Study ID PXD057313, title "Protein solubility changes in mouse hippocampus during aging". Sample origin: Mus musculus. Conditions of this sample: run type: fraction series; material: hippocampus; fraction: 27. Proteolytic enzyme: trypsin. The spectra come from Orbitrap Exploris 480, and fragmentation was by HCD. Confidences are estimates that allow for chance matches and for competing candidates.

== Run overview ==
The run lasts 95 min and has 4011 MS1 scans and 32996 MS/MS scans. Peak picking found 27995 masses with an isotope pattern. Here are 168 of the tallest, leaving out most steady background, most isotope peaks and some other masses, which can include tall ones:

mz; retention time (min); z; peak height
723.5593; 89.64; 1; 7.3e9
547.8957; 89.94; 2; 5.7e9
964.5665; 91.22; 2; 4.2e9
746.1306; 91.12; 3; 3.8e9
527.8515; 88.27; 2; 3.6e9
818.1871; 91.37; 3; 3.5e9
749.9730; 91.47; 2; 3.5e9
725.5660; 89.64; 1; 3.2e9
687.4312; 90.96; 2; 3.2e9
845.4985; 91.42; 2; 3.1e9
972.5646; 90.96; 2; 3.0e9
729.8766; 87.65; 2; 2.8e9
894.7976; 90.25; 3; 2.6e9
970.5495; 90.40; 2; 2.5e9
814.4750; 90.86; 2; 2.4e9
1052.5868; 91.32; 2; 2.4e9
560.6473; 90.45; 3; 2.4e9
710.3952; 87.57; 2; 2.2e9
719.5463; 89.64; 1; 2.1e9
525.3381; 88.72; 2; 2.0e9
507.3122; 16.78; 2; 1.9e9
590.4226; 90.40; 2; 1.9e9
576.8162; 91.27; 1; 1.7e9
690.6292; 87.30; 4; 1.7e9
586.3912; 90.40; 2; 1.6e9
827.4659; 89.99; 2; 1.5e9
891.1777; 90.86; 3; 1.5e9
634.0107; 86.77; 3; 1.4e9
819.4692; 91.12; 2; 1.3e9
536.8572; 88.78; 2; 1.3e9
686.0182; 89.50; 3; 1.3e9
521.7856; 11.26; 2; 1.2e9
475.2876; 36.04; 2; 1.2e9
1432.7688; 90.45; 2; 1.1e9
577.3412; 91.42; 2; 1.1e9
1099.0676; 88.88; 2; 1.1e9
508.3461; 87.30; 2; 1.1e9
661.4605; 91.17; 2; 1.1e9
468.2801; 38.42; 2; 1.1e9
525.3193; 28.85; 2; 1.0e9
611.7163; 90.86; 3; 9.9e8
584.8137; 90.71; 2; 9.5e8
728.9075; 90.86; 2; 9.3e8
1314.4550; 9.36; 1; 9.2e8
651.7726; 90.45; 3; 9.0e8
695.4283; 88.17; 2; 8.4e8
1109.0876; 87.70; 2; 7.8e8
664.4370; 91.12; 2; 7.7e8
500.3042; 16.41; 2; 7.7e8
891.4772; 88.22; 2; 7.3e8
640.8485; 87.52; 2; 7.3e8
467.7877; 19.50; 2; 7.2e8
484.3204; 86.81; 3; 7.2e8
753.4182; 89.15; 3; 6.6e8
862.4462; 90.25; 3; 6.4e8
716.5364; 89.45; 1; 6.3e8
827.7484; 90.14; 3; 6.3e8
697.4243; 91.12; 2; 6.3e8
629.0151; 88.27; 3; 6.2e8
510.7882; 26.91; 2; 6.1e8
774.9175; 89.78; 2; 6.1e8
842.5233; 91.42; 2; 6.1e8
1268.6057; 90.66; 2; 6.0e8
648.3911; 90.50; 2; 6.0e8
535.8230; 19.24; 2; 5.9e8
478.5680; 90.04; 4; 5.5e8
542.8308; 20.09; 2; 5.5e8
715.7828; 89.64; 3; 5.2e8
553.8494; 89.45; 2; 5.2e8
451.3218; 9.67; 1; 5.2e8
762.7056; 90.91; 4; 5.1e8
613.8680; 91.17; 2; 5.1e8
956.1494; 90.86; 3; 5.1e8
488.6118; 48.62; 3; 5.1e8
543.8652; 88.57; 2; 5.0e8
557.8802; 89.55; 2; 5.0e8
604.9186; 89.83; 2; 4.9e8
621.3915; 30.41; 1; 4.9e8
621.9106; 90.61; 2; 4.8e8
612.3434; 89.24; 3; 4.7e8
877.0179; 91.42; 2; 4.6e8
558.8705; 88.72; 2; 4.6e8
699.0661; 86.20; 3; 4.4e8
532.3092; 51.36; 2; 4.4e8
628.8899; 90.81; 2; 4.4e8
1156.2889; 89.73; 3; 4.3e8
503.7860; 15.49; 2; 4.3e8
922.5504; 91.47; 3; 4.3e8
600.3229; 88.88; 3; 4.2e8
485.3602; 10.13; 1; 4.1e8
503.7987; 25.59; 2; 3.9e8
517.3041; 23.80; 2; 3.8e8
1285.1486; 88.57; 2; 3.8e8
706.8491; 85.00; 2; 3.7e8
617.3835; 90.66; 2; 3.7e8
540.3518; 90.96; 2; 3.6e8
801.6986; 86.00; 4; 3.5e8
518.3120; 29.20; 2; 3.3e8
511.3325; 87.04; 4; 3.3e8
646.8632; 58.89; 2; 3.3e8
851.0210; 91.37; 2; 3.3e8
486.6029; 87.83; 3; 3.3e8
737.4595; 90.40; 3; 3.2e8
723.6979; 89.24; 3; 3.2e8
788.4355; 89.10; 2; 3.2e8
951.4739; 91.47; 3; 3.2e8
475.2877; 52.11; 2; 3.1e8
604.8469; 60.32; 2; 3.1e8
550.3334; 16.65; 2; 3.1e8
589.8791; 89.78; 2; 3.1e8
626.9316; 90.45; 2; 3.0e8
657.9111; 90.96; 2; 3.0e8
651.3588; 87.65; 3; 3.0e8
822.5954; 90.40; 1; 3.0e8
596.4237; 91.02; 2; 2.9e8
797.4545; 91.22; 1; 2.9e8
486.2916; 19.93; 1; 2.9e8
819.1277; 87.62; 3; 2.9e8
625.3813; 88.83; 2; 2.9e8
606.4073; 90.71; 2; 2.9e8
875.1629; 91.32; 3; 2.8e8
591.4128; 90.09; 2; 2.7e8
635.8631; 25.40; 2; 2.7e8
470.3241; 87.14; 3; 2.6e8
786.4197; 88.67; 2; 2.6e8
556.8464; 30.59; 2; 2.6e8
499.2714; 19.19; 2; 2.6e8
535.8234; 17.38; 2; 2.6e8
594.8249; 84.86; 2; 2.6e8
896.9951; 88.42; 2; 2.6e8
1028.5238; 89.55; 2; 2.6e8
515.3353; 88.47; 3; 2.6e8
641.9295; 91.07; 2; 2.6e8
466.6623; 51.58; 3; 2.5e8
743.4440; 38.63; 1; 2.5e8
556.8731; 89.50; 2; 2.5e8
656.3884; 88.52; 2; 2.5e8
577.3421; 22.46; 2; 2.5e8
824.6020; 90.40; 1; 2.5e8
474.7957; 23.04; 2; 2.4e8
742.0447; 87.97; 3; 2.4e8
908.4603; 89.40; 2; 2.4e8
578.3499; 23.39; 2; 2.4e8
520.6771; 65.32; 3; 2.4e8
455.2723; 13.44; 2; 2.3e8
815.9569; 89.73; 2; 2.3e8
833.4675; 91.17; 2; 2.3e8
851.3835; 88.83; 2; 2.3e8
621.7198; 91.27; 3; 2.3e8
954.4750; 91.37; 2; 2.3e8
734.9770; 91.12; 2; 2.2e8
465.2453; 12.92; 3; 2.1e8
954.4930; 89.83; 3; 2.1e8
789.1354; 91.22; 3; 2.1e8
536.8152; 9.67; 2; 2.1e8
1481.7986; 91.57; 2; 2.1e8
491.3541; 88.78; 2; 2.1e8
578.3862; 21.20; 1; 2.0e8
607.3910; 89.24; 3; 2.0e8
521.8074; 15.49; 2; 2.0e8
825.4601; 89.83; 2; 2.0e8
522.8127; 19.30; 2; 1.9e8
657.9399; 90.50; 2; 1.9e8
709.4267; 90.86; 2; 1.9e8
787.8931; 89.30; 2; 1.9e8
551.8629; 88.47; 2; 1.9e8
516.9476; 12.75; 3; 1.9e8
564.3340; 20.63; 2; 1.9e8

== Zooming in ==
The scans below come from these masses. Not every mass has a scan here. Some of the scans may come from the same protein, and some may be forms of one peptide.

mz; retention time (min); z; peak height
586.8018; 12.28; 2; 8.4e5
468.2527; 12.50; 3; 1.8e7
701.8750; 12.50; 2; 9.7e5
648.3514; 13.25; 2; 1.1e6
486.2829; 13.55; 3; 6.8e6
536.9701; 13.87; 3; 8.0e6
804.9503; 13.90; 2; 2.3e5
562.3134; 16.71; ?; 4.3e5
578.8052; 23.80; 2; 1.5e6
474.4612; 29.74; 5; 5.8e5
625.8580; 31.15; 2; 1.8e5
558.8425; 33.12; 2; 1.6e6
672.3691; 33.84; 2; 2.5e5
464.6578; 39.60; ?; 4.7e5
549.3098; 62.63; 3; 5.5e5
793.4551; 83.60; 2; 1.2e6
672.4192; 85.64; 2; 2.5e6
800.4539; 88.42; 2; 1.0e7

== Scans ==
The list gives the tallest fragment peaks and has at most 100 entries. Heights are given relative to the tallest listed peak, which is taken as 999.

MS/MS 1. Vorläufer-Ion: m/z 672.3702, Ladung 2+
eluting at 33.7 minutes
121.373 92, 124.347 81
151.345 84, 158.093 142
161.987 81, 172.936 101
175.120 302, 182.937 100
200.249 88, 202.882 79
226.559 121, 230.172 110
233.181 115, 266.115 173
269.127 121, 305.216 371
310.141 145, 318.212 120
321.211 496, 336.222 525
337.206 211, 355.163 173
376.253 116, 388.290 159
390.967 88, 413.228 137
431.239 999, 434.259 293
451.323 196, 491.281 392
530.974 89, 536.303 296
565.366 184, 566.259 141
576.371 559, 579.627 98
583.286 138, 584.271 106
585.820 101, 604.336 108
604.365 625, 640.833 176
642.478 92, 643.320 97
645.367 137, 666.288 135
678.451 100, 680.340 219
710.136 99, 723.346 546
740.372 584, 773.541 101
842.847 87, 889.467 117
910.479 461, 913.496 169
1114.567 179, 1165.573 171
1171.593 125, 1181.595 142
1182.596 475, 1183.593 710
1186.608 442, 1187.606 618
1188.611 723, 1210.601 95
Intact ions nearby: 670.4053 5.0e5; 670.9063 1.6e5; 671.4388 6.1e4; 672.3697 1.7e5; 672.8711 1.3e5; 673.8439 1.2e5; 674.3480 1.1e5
Sequence: [+304.2071]-EGIPPDQQR, 0.99
From: Ubiquitin-ribosomal protein eS31 fusion protein (Rps27a, P62983) (or a close relative)
Annotation: 158.093 -> y1-NH3+ | 175.120 -> y1+ | 305.216 -> tag ion | 310.141 -> int(PPD) | 413.228 -> y3-H2O+ | 431.239 -> y3+ | 434.259 -> b1+ | 491.281 -> b2+ | 566.259 -> int(PPDQQ) | 576.371 -> a3+ | 604.365 -> b3+ | 643.320 -> y5+ | 723.346 -> y6-NH3+ | 740.372 -> y6+ | 910.479 -> y8+ | 913.496 -> b6+

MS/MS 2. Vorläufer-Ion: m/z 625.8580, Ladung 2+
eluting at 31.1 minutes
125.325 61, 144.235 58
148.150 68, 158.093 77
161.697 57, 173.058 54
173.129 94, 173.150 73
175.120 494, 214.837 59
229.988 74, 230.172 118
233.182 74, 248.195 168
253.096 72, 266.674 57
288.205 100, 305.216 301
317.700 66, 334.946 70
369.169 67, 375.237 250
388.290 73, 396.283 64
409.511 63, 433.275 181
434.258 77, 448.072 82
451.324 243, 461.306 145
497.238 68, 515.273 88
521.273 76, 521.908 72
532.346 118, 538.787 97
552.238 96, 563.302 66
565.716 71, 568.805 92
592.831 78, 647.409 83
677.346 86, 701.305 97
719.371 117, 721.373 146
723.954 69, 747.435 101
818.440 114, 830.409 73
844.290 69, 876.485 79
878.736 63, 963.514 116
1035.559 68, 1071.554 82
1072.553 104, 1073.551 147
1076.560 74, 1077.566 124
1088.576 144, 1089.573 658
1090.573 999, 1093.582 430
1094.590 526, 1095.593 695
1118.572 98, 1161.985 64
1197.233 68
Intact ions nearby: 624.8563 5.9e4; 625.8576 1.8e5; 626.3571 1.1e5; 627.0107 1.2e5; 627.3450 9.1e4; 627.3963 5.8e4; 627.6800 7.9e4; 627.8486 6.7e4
Sequence: [+304.2071]-QVSQESLR, 0.99
From: A-kinase anchor protein inhibitor 1 (Akain1, G3UWD5)
Annotation: 158.093 -> y1-NH3+ | 175.120 -> y1+ | 288.205 -> y2+ | 305.216 -> tag ion | 375.237 -> y3+ | 433.275 -> b1+ | 532.346 -> b2+ | 719.371 -> y6+ | 747.435 -> b4+ | 818.440 -> y7+ | 876.485 -> b5+ | 963.514 -> b6+

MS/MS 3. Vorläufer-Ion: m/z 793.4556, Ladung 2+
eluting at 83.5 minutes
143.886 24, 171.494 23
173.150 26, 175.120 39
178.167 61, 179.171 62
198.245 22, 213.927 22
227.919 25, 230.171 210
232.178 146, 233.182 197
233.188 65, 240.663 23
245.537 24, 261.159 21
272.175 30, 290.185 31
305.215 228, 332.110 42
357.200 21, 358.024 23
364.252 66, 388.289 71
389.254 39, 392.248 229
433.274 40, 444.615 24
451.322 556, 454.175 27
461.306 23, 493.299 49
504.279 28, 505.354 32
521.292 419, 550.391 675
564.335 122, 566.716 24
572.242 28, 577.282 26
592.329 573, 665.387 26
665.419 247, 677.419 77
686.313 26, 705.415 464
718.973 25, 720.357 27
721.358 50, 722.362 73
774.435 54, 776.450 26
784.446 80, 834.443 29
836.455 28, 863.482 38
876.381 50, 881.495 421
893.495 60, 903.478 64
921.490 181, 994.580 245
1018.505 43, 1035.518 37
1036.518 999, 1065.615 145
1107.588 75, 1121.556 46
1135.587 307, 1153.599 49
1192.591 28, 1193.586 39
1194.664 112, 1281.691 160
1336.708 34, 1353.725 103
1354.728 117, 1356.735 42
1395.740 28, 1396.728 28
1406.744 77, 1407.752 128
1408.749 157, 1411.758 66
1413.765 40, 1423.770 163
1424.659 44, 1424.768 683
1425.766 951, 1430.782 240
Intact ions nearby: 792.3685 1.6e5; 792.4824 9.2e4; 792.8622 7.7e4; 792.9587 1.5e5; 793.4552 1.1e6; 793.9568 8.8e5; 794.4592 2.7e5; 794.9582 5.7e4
Sequence: [+304.2071]-SEALSEDVK[+304.2071], 0.99
From: E3 ubiquitin-protein ligase TTC3 (Ttc3, O88196)
Annotation: 305.215 -> tag ion | 332.110 -> int(SED) | 364.252 -> a1+ | 392.248 -> b1+ | 451.322 -> y1+ | 493.299 -> a2+ | 521.292 -> b2+ | 550.391 -> y2+ | 564.335 -> a3+ | 592.329 -> b3+ | 665.419 -> y3+ | 677.419 -> a4+ | 705.415 -> b4+ | 774.435 -> b5-H2O+ | 776.450 -> y4-H2O+ | 784.446 -> precursor-H2O++ | 863.482 -> y5-H2O+ | 881.495 -> y5+ | 893.495 -> a6+ | 903.478 -> b6-H2O+ | 921.490 -> b6+ | 994.580 -> y6+ | 1018.505 -> b7-H2O+ | 1036.518 -> b7+ | 1065.615 -> y7+ | 1107.588 -> a8+ | 1135.587 -> b8+ | 1194.664 -> y8+

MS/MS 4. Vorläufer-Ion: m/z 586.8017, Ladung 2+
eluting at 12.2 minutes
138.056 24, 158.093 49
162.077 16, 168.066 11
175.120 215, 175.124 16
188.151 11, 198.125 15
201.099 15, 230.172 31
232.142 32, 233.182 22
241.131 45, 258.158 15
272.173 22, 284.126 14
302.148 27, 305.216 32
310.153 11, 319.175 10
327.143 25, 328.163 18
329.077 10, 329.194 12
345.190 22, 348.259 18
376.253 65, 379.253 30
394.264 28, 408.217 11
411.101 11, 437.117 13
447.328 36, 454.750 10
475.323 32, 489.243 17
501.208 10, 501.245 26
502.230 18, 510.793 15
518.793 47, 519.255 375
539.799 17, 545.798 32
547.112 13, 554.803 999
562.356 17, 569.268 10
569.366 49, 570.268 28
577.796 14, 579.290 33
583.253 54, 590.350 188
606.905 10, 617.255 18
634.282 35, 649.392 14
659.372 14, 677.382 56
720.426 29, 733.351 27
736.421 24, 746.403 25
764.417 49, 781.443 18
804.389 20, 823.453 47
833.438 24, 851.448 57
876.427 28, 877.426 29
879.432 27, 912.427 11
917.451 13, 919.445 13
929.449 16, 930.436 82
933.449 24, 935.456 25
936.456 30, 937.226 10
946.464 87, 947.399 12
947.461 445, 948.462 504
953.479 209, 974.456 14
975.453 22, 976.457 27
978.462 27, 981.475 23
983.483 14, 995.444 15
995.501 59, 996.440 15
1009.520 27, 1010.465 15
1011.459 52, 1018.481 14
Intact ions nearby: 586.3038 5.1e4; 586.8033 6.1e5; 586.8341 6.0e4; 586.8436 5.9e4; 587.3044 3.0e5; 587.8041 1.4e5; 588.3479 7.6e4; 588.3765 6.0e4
Sequence: [+304.2071]-AVDSSSM[+15.9949]R, 0.99
From: Transcription elongation regulator 1 (Tcerg1, Q8CGF7)
Annotation: 158.093 -> y1-NH3+ | 175.120 -> y1+ | 258.158 -> y2-CH4SO+ | 305.216 -> tag ion | 345.190 -> y3-CH4SO+ | 348.259 -> a1+ | 376.253 -> b1+ | 447.328 -> a2+ | 475.323 -> b2+ | 519.255 -> y5-CH4SO+ | 554.803 -> precursor-CH4SO++ | 562.356 -> a3+ | 577.796 -> precursor-H2O++ | 583.253 -> y5+ | 590.350 -> b3+ | 634.282 -> y6-CH4SO+ | 649.392 -> a4+ | 659.372 -> b4-H2O+ | 677.382 -> b4+ | 733.351 -> y7-CH4SO+ | 736.421 -> a5+ | 746.403 -> b5-H2O+ | 764.417 -> b5+ | 823.453 -> a6+ | 833.438 -> b6-H2O+ | 851.448 -> b6+

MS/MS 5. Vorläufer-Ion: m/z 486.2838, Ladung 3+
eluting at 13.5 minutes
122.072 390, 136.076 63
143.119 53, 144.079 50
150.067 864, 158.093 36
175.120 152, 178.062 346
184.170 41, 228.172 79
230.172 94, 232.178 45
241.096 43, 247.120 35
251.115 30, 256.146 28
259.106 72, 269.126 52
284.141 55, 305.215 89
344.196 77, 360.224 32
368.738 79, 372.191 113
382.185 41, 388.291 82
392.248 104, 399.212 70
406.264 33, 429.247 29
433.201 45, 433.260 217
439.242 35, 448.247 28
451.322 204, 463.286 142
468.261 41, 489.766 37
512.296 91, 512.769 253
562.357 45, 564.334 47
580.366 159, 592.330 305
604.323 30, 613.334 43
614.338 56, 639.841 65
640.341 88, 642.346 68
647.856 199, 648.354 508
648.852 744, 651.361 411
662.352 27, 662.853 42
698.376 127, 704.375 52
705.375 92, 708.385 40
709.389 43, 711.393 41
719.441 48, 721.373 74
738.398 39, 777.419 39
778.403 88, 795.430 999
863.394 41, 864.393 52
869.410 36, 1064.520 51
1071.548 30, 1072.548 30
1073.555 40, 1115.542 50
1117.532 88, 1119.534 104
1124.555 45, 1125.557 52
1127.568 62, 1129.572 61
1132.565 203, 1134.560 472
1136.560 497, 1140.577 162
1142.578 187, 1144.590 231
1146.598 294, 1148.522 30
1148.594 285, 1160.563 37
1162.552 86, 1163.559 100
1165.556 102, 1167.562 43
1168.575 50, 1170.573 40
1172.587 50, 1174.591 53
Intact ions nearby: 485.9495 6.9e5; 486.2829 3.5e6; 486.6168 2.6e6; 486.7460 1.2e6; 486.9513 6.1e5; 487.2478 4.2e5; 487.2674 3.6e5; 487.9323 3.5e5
Sequence: [+304.2071]-SAEEREK[+304.2071], 0.90
From: T-complex protein 1 subunit zeta (Cct6a, P80317)
Annotation: 305.215 -> tag ion | 360.224 -> y3-NH3++ | 368.738 -> y3++ | 392.248 -> b1+ | 433.260 -> y4++ | 439.242 -> b5++ | 451.322 -> y1+ | 463.286 -> b2+ | 562.357 -> y2-H2O+ | 564.334 -> a3+ | 580.366 -> y2+ | 592.330 -> b3+ | 719.441 -> y3-NH3+ | 721.373 -> b4+

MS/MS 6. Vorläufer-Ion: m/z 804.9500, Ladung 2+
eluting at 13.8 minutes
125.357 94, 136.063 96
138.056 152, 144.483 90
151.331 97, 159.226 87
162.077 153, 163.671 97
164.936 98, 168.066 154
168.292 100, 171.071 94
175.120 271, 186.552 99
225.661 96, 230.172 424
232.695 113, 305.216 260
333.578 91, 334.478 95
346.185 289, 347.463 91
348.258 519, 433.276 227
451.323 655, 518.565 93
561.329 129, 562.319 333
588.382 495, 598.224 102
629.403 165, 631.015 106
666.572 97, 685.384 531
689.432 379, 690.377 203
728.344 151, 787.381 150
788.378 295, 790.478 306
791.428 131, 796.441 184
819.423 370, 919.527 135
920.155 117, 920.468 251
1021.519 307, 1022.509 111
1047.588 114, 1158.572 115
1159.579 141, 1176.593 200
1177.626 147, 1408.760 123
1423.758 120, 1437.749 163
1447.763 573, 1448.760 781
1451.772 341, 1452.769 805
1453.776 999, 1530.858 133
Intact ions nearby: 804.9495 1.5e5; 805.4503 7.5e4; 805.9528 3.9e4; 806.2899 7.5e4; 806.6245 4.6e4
Sequence: [+304.2071]-QEQETTHK[+304.2071], 0.99
From: Cullin-1 (Cul1, Q9WTX6)
Annotation: 305.216 -> tag ion | 433.276 -> b1+ | 451.323 -> y1+ | 562.319 -> b2+ | 588.382 -> y2+ | 689.432 -> y3+ | 690.377 -> b3+ | 790.478 -> y4+ | 791.428 -> a4+ | 796.441 -> precursor-NH3++ | 819.423 -> b4+ | 919.527 -> y5+ | 920.468 -> b5+ | 1021.519 -> b6+ | 1047.588 -> y6+ | 1158.572 -> b7+ | 1159.579 -> b7+ isotope

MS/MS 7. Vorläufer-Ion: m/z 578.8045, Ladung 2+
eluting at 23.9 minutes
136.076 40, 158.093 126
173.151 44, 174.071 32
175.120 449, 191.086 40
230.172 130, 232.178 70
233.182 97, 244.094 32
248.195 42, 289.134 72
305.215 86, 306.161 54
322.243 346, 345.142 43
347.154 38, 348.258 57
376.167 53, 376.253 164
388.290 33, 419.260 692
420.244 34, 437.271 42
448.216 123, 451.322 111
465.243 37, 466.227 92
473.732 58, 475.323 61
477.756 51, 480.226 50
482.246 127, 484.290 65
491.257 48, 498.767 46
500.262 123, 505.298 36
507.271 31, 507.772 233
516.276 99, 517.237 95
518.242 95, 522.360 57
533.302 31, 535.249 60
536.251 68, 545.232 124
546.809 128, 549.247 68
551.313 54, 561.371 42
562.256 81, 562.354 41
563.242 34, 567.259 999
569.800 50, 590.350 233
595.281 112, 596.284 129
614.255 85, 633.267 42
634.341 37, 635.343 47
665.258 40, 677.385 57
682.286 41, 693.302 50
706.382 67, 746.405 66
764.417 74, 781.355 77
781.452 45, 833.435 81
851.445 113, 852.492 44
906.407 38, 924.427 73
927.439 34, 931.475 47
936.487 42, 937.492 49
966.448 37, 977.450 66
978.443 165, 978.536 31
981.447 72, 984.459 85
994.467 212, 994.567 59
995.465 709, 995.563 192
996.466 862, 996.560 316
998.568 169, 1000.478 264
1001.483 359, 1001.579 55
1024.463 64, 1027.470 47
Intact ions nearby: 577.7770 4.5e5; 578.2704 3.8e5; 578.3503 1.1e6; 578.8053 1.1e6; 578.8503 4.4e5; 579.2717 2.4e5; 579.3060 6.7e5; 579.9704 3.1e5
Compared with scan 4, this peptide measures about 15.99 Da lighter. Recurring here: that scan's b1+, b2+, b3+, b4+, b5+, b6+ and y1+. Moved by the same mass: that scan's y5+ to 567.259.
Sequence: [+304.2071]-AVDSSSMR, 0.99
From: Transcription elongation regulator 1 (Tcerg1, Q8CGF7)
Annotation: 158.093 -> y1-NH3+ | 175.120 -> y1+ | 289.134 -> y2-NH3+ | 305.215 -> tag ion | 306.161 -> y2+ | 348.258 -> a1+ | 376.167 -> y3-NH3+ | 376.253 -> b1+ | 475.323 -> b2+ | 480.226 -> y4+ | 549.247 -> y5-H2O+ | 562.354 -> a3+ | 567.259 -> y5+ | 569.800 -> precursor-H2O++ | 590.350 -> b3+ | 665.258 -> y6-NH3+ | 677.385 -> b4+ | 682.286 -> y6+ | 746.405 -> b5-H2O+ | 764.417 -> b5+ | 781.355 -> y7+ | 833.435 -> b6-H2O+ | 851.445 -> b6+

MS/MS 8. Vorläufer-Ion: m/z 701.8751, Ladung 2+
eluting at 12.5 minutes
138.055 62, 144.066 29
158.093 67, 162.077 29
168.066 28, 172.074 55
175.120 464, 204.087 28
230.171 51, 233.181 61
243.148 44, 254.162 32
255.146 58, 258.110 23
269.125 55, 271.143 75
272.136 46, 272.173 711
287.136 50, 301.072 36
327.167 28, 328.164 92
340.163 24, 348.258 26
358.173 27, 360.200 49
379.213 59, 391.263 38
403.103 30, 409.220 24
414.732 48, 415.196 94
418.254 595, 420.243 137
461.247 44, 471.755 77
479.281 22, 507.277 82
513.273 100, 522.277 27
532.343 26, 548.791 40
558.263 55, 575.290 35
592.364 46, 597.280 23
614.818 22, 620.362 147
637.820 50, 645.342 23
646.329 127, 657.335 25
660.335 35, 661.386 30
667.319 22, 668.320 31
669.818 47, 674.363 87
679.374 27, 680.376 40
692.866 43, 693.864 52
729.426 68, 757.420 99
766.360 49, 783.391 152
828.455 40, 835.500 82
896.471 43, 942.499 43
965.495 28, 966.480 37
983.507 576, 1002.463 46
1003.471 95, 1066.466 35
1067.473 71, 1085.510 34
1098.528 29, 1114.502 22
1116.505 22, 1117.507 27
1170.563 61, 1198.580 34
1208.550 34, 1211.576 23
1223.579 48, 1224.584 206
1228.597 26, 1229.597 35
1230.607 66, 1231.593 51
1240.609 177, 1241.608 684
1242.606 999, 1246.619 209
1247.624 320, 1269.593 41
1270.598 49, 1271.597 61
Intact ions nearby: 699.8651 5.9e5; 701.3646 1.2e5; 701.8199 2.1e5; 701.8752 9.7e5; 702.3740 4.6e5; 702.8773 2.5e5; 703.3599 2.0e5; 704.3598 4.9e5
Sequence: [+304.2071]-DSLHANTANR, 0.99
From: Voltage-dependent calcium channel gamma-2 subunit (Cacng2, O88602)
Annotation: 158.093 -> y1-NH3+ | 175.120 -> y1+ | 269.125 -> int(ANT-H2O) | 272.136 -> y2-NH3+ | 287.136 -> int(ANT) | 358.173 -> int(ANTA) | 360.200 -> y3+ | 409.220 -> int(SLHA) | 414.732 -> b5++ | 420.243 -> b1+ | 461.247 -> y4+ | 471.755 -> b6++ | 479.281 -> a2+ | 507.277 -> b2+ | 513.273 -> b7-H2O++ | 522.277 -> b7++ | 548.791 -> b8-H2O++ | 558.263 -> y5-NH3+ | 575.290 -> y5+ | 592.364 -> a3+ | 614.818 -> b9++ | 620.362 -> b3+ | 646.329 -> y6+ | 692.866 -> precursor-H2O++ | 729.426 -> a4+ | 757.420 -> b4+ | 766.360 -> y7-NH3+ | 783.391 -> y7+ | 828.455 -> b5+ | 896.471 -> y8+ | 942.499 -> b6+ | 965.495 -> y9-H2O+ | 966.480 -> y9-NH3+ | 983.507 -> y9+

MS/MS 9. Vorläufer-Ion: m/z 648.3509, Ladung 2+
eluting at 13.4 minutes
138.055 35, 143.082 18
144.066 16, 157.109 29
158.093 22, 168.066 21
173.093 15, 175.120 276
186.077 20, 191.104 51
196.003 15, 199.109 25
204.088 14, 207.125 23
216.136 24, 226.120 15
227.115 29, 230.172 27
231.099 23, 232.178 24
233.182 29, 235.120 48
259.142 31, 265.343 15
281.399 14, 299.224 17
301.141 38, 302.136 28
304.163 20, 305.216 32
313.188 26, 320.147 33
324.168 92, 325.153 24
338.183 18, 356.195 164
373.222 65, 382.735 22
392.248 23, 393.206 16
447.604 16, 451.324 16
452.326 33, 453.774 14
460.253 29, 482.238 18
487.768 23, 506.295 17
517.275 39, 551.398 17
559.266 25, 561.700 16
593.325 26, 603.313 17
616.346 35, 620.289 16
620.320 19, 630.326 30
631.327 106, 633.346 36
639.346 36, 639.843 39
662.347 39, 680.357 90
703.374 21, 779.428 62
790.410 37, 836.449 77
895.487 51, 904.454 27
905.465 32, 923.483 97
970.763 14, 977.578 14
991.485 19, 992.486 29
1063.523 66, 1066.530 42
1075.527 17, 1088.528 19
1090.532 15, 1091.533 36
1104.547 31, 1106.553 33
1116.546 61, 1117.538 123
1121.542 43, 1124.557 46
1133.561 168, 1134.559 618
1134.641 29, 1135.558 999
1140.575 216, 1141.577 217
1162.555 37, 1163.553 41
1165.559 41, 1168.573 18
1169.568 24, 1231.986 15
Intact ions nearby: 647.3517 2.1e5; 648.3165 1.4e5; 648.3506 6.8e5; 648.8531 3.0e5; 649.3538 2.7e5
Sequence: [+304.2071]-SNSSVGSPTR, 0.99
From: Protein TANC2 (Tanc2, A2A690)
Annotation: 157.109 -> y1-H2O+ | 158.093 -> y1-NH3+ | 175.120 -> y1+ | 259.142 -> y5++ | 305.216 -> tag ion | 356.195 -> y3-NH3+ | 373.222 -> y3+ | 392.248 -> b1+ | 460.253 -> y4+ | 506.295 -> b2+ | 517.275 -> y5+ | 593.325 -> b3+ | 616.346 -> y6+ | 639.346 -> precursor-H2O++ | 639.843 -> precursor-NH3++ | 662.347 -> b4-H2O+ | 680.357 -> b4+ | 703.374 -> y7+ | 779.428 -> b5+ | 790.410 -> y8+ | 836.449 -> b6+ | 895.487 -> a7+ | 904.454 -> y9+ | 905.465 -> b7-H2O+ | 923.483 -> b7+ | 1104.547 -> b9-NH3+

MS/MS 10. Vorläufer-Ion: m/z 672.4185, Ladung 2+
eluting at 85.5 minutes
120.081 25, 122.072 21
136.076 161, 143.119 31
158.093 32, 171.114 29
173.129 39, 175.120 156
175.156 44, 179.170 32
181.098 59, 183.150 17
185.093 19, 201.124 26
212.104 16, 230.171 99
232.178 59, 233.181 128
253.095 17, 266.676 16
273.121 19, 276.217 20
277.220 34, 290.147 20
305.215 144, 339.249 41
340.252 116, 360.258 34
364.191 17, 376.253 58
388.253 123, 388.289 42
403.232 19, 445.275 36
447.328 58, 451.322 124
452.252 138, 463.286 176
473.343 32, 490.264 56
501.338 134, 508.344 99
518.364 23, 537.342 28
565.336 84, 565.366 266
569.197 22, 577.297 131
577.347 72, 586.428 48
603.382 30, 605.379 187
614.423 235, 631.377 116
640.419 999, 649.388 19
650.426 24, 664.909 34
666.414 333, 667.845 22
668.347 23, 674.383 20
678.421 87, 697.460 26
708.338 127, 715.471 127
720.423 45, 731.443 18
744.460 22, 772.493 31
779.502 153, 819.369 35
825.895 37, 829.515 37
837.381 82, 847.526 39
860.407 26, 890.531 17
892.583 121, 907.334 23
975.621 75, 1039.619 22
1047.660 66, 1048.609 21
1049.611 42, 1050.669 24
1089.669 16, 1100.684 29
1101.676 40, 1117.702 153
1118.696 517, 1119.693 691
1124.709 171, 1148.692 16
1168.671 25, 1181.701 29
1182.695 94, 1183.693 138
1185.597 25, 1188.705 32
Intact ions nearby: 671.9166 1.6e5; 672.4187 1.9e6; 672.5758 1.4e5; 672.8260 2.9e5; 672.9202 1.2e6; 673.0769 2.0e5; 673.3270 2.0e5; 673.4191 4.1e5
Sequence: [+304.2071]-M[+15.9949]LLTGGK[+304.2071], 0.99
From: Protein TANC2 (Tanc2, A2A690)
Annotation: 305.215 -> tag ion | 451.322 -> y1+ | 452.252 -> b1+ | 501.338 -> b2-CH4SO+ | 508.344 -> y2+ | 537.342 -> a2+ | 565.336 -> b2+ | 565.366 -> y3+ | 614.423 -> b3-CH4SO+ | 640.419 -> precursor-CH4SO++ | 649.388 -> y4-NH3+ | 650.426 -> a3+ | 666.414 -> y4+ | 678.421 -> b3+ | 715.471 -> b4-CH4SO+ | 772.493 -> b5-CH4SO+ | 779.502 -> y5+ | 829.515 -> b6-CH4SO+ | 892.583 -> y6+

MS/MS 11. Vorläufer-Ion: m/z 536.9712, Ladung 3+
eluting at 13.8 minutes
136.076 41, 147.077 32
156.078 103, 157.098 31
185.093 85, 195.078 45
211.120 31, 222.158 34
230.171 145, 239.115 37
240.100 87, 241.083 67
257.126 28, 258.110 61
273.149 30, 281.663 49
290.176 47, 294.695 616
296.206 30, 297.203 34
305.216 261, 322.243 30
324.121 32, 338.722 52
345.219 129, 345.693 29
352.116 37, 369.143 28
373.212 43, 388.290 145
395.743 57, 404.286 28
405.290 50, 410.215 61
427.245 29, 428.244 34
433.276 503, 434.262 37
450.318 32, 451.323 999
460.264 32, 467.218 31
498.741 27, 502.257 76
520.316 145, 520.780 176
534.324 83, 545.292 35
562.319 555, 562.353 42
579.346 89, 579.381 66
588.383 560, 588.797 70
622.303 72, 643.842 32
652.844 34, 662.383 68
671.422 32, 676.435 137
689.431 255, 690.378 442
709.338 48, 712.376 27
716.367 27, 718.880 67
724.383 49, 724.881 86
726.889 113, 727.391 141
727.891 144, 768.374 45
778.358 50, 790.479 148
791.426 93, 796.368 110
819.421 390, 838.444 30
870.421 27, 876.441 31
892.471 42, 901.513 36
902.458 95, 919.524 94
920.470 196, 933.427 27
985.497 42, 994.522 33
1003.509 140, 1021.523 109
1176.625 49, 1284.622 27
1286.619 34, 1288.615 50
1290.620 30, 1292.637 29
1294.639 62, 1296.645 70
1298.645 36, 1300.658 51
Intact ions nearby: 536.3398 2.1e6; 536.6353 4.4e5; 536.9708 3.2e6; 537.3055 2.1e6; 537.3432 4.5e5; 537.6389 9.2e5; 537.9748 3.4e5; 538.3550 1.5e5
The same neutral mass as scan 6, at another charge and at about the same time. Shared peaks include scan 6's b4+, b5+, b6+, y1+, y2+, y3+, y4+ and y5+.
Sequence: [+304.2071]-QEQETTHK[+304.2071], 0.99
From: Cullin-1 (Cul1, Q9WTX6)
Annotation: 211.120 -> int(TH-CO) | 239.115 -> int(TH) | 240.100 -> int(EQ-H2O) | 258.110 -> int(EQ) | 294.695 -> y2++ | 305.216 -> tag ion | 345.219 -> y3++ | 395.743 -> y4++ | 433.276 -> b1+ | 451.323 -> y1+ | 460.264 -> y5++ | 534.324 -> a2+ | 545.292 -> b2-NH3+ | 562.319 -> b2+ | 588.383 -> y2+ | 662.383 -> a3+ | 671.422 -> y3-H2O+ | 689.431 -> y3+ | 690.378 -> b3+ | 790.479 -> y4+ | 791.426 -> a4+ | 819.421 -> b4+ | 892.471 -> a5+ | 901.513 -> y5-H2O+ | 902.458 -> b5-H2O+ | 919.524 -> y5+ | 920.470 -> b5+ | 1003.509 -> b6-H2O+ | 1021.523 -> b6+ | 1176.625 -> y7+

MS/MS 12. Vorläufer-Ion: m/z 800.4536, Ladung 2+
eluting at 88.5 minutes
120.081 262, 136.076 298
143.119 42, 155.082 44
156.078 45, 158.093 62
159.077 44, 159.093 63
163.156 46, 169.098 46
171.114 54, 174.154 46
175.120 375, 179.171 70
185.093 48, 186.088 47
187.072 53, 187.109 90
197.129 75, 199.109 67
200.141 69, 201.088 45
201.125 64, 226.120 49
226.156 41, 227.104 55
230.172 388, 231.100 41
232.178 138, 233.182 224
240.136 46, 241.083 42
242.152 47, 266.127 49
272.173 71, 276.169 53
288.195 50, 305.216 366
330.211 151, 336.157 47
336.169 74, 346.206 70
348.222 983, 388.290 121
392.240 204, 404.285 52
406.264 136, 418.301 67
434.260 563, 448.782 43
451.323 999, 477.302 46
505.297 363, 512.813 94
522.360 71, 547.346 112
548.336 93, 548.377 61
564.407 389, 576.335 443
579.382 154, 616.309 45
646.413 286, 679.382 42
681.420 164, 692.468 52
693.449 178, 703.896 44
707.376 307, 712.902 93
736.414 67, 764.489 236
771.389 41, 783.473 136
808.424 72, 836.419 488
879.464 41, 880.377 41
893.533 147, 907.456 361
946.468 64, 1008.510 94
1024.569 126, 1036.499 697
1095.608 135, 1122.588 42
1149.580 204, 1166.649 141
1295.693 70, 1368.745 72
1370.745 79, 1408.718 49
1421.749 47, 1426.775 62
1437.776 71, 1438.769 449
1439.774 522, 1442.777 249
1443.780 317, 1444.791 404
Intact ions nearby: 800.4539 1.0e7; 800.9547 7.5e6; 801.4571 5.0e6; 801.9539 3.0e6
Sequence: [+304.2071]-EAAMEAEIK[+304.2071], 0.99
From: Transcription elongation regulator 1 (Tcerg1, Q8CGF7)
Annotation: 305.216 -> tag ion | 406.264 -> a1+ | 434.260 -> b1+ | 451.323 -> y1+ | 477.302 -> a2+ | 505.297 -> b2+ | 548.336 -> a3+ | 564.407 -> y2+ | 576.335 -> b3+ | 679.382 -> a4+ | 693.449 -> y3+ | 707.376 -> b4+ | 764.489 -> y4+ | 808.424 -> a5+ | 836.419 -> b5+ | 879.464 -> a6+ | 893.533 -> y5+ | 907.456 -> b6+ | 1008.510 -> a7+ | 1024.569 -> y6+ | 1036.499 -> b7+ | 1095.608 -> y7+ | 1149.580 -> b8+ | 1166.649 -> y8+

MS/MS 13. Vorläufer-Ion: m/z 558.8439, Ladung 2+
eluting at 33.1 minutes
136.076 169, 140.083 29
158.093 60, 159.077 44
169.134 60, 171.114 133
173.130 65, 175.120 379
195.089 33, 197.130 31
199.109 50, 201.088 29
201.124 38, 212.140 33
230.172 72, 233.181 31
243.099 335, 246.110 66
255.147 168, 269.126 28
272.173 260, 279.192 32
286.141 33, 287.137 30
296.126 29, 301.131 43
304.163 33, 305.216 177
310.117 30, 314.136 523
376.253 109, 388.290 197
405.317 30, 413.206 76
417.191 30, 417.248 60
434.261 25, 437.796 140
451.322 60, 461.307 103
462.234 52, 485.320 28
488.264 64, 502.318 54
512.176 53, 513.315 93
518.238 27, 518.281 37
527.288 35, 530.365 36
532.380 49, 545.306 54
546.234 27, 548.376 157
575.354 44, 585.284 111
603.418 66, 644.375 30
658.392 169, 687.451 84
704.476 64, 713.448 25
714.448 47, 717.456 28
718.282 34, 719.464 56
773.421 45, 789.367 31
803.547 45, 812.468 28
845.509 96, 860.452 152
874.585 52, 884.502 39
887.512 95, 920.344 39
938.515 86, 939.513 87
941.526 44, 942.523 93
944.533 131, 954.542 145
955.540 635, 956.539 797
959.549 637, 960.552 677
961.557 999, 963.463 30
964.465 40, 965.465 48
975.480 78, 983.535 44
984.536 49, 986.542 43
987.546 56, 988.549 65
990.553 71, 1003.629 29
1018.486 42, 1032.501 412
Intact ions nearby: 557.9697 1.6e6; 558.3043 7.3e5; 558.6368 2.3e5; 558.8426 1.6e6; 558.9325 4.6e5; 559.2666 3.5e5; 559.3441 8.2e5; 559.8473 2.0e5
Sequence: [+42.0106]-AEAVK[+304.2071]PR, 0.99
From: Ectopic P granules protein 5 homolog (Epg5, Q80TA9)
Annotation: 158.093 -> y1-NH3+ | 175.120 -> y1+ | 243.099 -> b2+ | 255.147 -> y2-NH3+ | 272.173 -> y2+ | 286.141 -> a3+ | 296.126 -> b3-H2O+ | 305.216 -> tag ion | 314.136 -> b3+ | 413.206 -> b4+ | 437.796 -> y5++ | 502.318 -> y6++ | 603.418 -> int(AVK[+304.2071]) | 687.451 -> y3-NH3+ | 704.476 -> y3+ | 803.547 -> y4+ | 845.509 -> b5+ | 874.585 -> y5+ | 1003.629 -> y6+

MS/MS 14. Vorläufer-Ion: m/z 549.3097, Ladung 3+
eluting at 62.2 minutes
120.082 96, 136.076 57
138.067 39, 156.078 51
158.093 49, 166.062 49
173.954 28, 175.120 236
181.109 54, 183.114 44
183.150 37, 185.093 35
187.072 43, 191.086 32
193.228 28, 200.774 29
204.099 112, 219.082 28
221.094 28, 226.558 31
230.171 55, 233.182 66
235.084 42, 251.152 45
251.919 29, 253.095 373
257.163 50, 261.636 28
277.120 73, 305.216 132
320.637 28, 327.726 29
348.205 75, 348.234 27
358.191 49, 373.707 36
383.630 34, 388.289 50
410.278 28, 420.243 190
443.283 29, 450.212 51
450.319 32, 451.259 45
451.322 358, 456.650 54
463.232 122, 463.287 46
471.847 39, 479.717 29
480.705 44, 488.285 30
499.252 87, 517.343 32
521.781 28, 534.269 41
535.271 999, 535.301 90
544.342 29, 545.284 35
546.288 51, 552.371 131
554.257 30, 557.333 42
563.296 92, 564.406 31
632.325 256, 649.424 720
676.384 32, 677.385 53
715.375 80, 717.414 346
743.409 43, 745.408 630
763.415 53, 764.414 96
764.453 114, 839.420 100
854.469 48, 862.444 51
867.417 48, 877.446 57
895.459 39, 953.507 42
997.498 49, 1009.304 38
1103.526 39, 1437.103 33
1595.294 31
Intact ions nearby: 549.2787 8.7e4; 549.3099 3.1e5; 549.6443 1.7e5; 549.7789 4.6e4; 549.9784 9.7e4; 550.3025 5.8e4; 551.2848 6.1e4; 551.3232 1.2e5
Sequence: [+304.2071]-DDPLHDPTK[+304.2071], 0.99
From: Protein shisa-9 (Shisa9, Q9CZN4)
Annotation: 251.152 -> int(LH) | 253.095 -> int(HD) | 305.216 -> tag ion | 348.205 -> int(PLH) | 420.243 -> b1+ | 451.259 -> y5++ | 451.322 -> y1+ | 463.232 -> int(DPLH) | 499.252 -> b6++ | 535.271 -> b2+ | 552.371 -> y2+ | 632.325 -> b3+ | 649.424 -> y3+ | 717.414 -> a4+ | 745.408 -> b4+ | 764.453 -> y4+ | 997.498 -> b6+

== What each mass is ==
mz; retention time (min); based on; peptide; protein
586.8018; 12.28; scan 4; [+304.2071]-AVDSSSM[+15.9949]R; Tcerg1
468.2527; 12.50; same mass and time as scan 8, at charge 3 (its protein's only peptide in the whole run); [+304.2071]-DSLHANTANR; Cacng2 (rests on one peptide)
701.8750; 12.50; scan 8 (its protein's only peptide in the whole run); [+304.2071]-DSLHANTANR; Cacng2 (rests on one peptide)
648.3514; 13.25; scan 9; [+304.2071]-SNSSVGSPTR; Tanc2
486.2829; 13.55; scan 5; [+304.2071]-SAEEREK[+304.2071]; Cct6a
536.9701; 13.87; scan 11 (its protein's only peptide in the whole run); [+304.2071]-QEQETTHK[+304.2071]; Cul1 (rests on one peptide)
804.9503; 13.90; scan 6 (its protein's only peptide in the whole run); [+304.2071]-QEQETTHK[+304.2071]; Cul1 (rests on one peptide)
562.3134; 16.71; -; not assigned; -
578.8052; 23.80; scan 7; [+304.2071]-AVDSSSMR; Tcerg1
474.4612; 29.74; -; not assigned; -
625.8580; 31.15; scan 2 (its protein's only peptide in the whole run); [+304.2071]-QVSQESLR; Akain1 (rests on one peptide)
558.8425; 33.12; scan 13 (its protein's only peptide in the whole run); [+42.0106]-AEAVK[+304.2071]PR; Epg5 (rests on one peptide)
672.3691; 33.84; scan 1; [+304.2071]-EGIPPDQQR; Rps27a (or a close relative)
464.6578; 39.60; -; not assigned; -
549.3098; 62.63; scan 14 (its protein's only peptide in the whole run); [+304.2071]-DDPLHDPTK[+304.2071]; Shisa9 (rests on one peptide)
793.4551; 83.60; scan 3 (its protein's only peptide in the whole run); [+304.2071]-SEALSEDVK[+304.2071]; Ttc3 (rests on one peptide)
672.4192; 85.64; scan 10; [+304.2071]-M[+15.9949]LLTGGK[+304.2071]; Tanc2
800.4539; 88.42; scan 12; [+304.2071]-EAAMEAEIK[+304.2071]; Tcerg1

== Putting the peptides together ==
- Scans 4, 7 and 12: 2 peptides of Transcription elongation regulator 1 (Tcerg1, Q8CGF7). These scans cover residues 643-651 and 831-838 of its 1100 residues.
- Scans 9 and 10: 2 peptides of Protein TANC2 (Tanc2, A2A690). These scans cover residues 8-14 and 1474-1483 of its 1994 residues.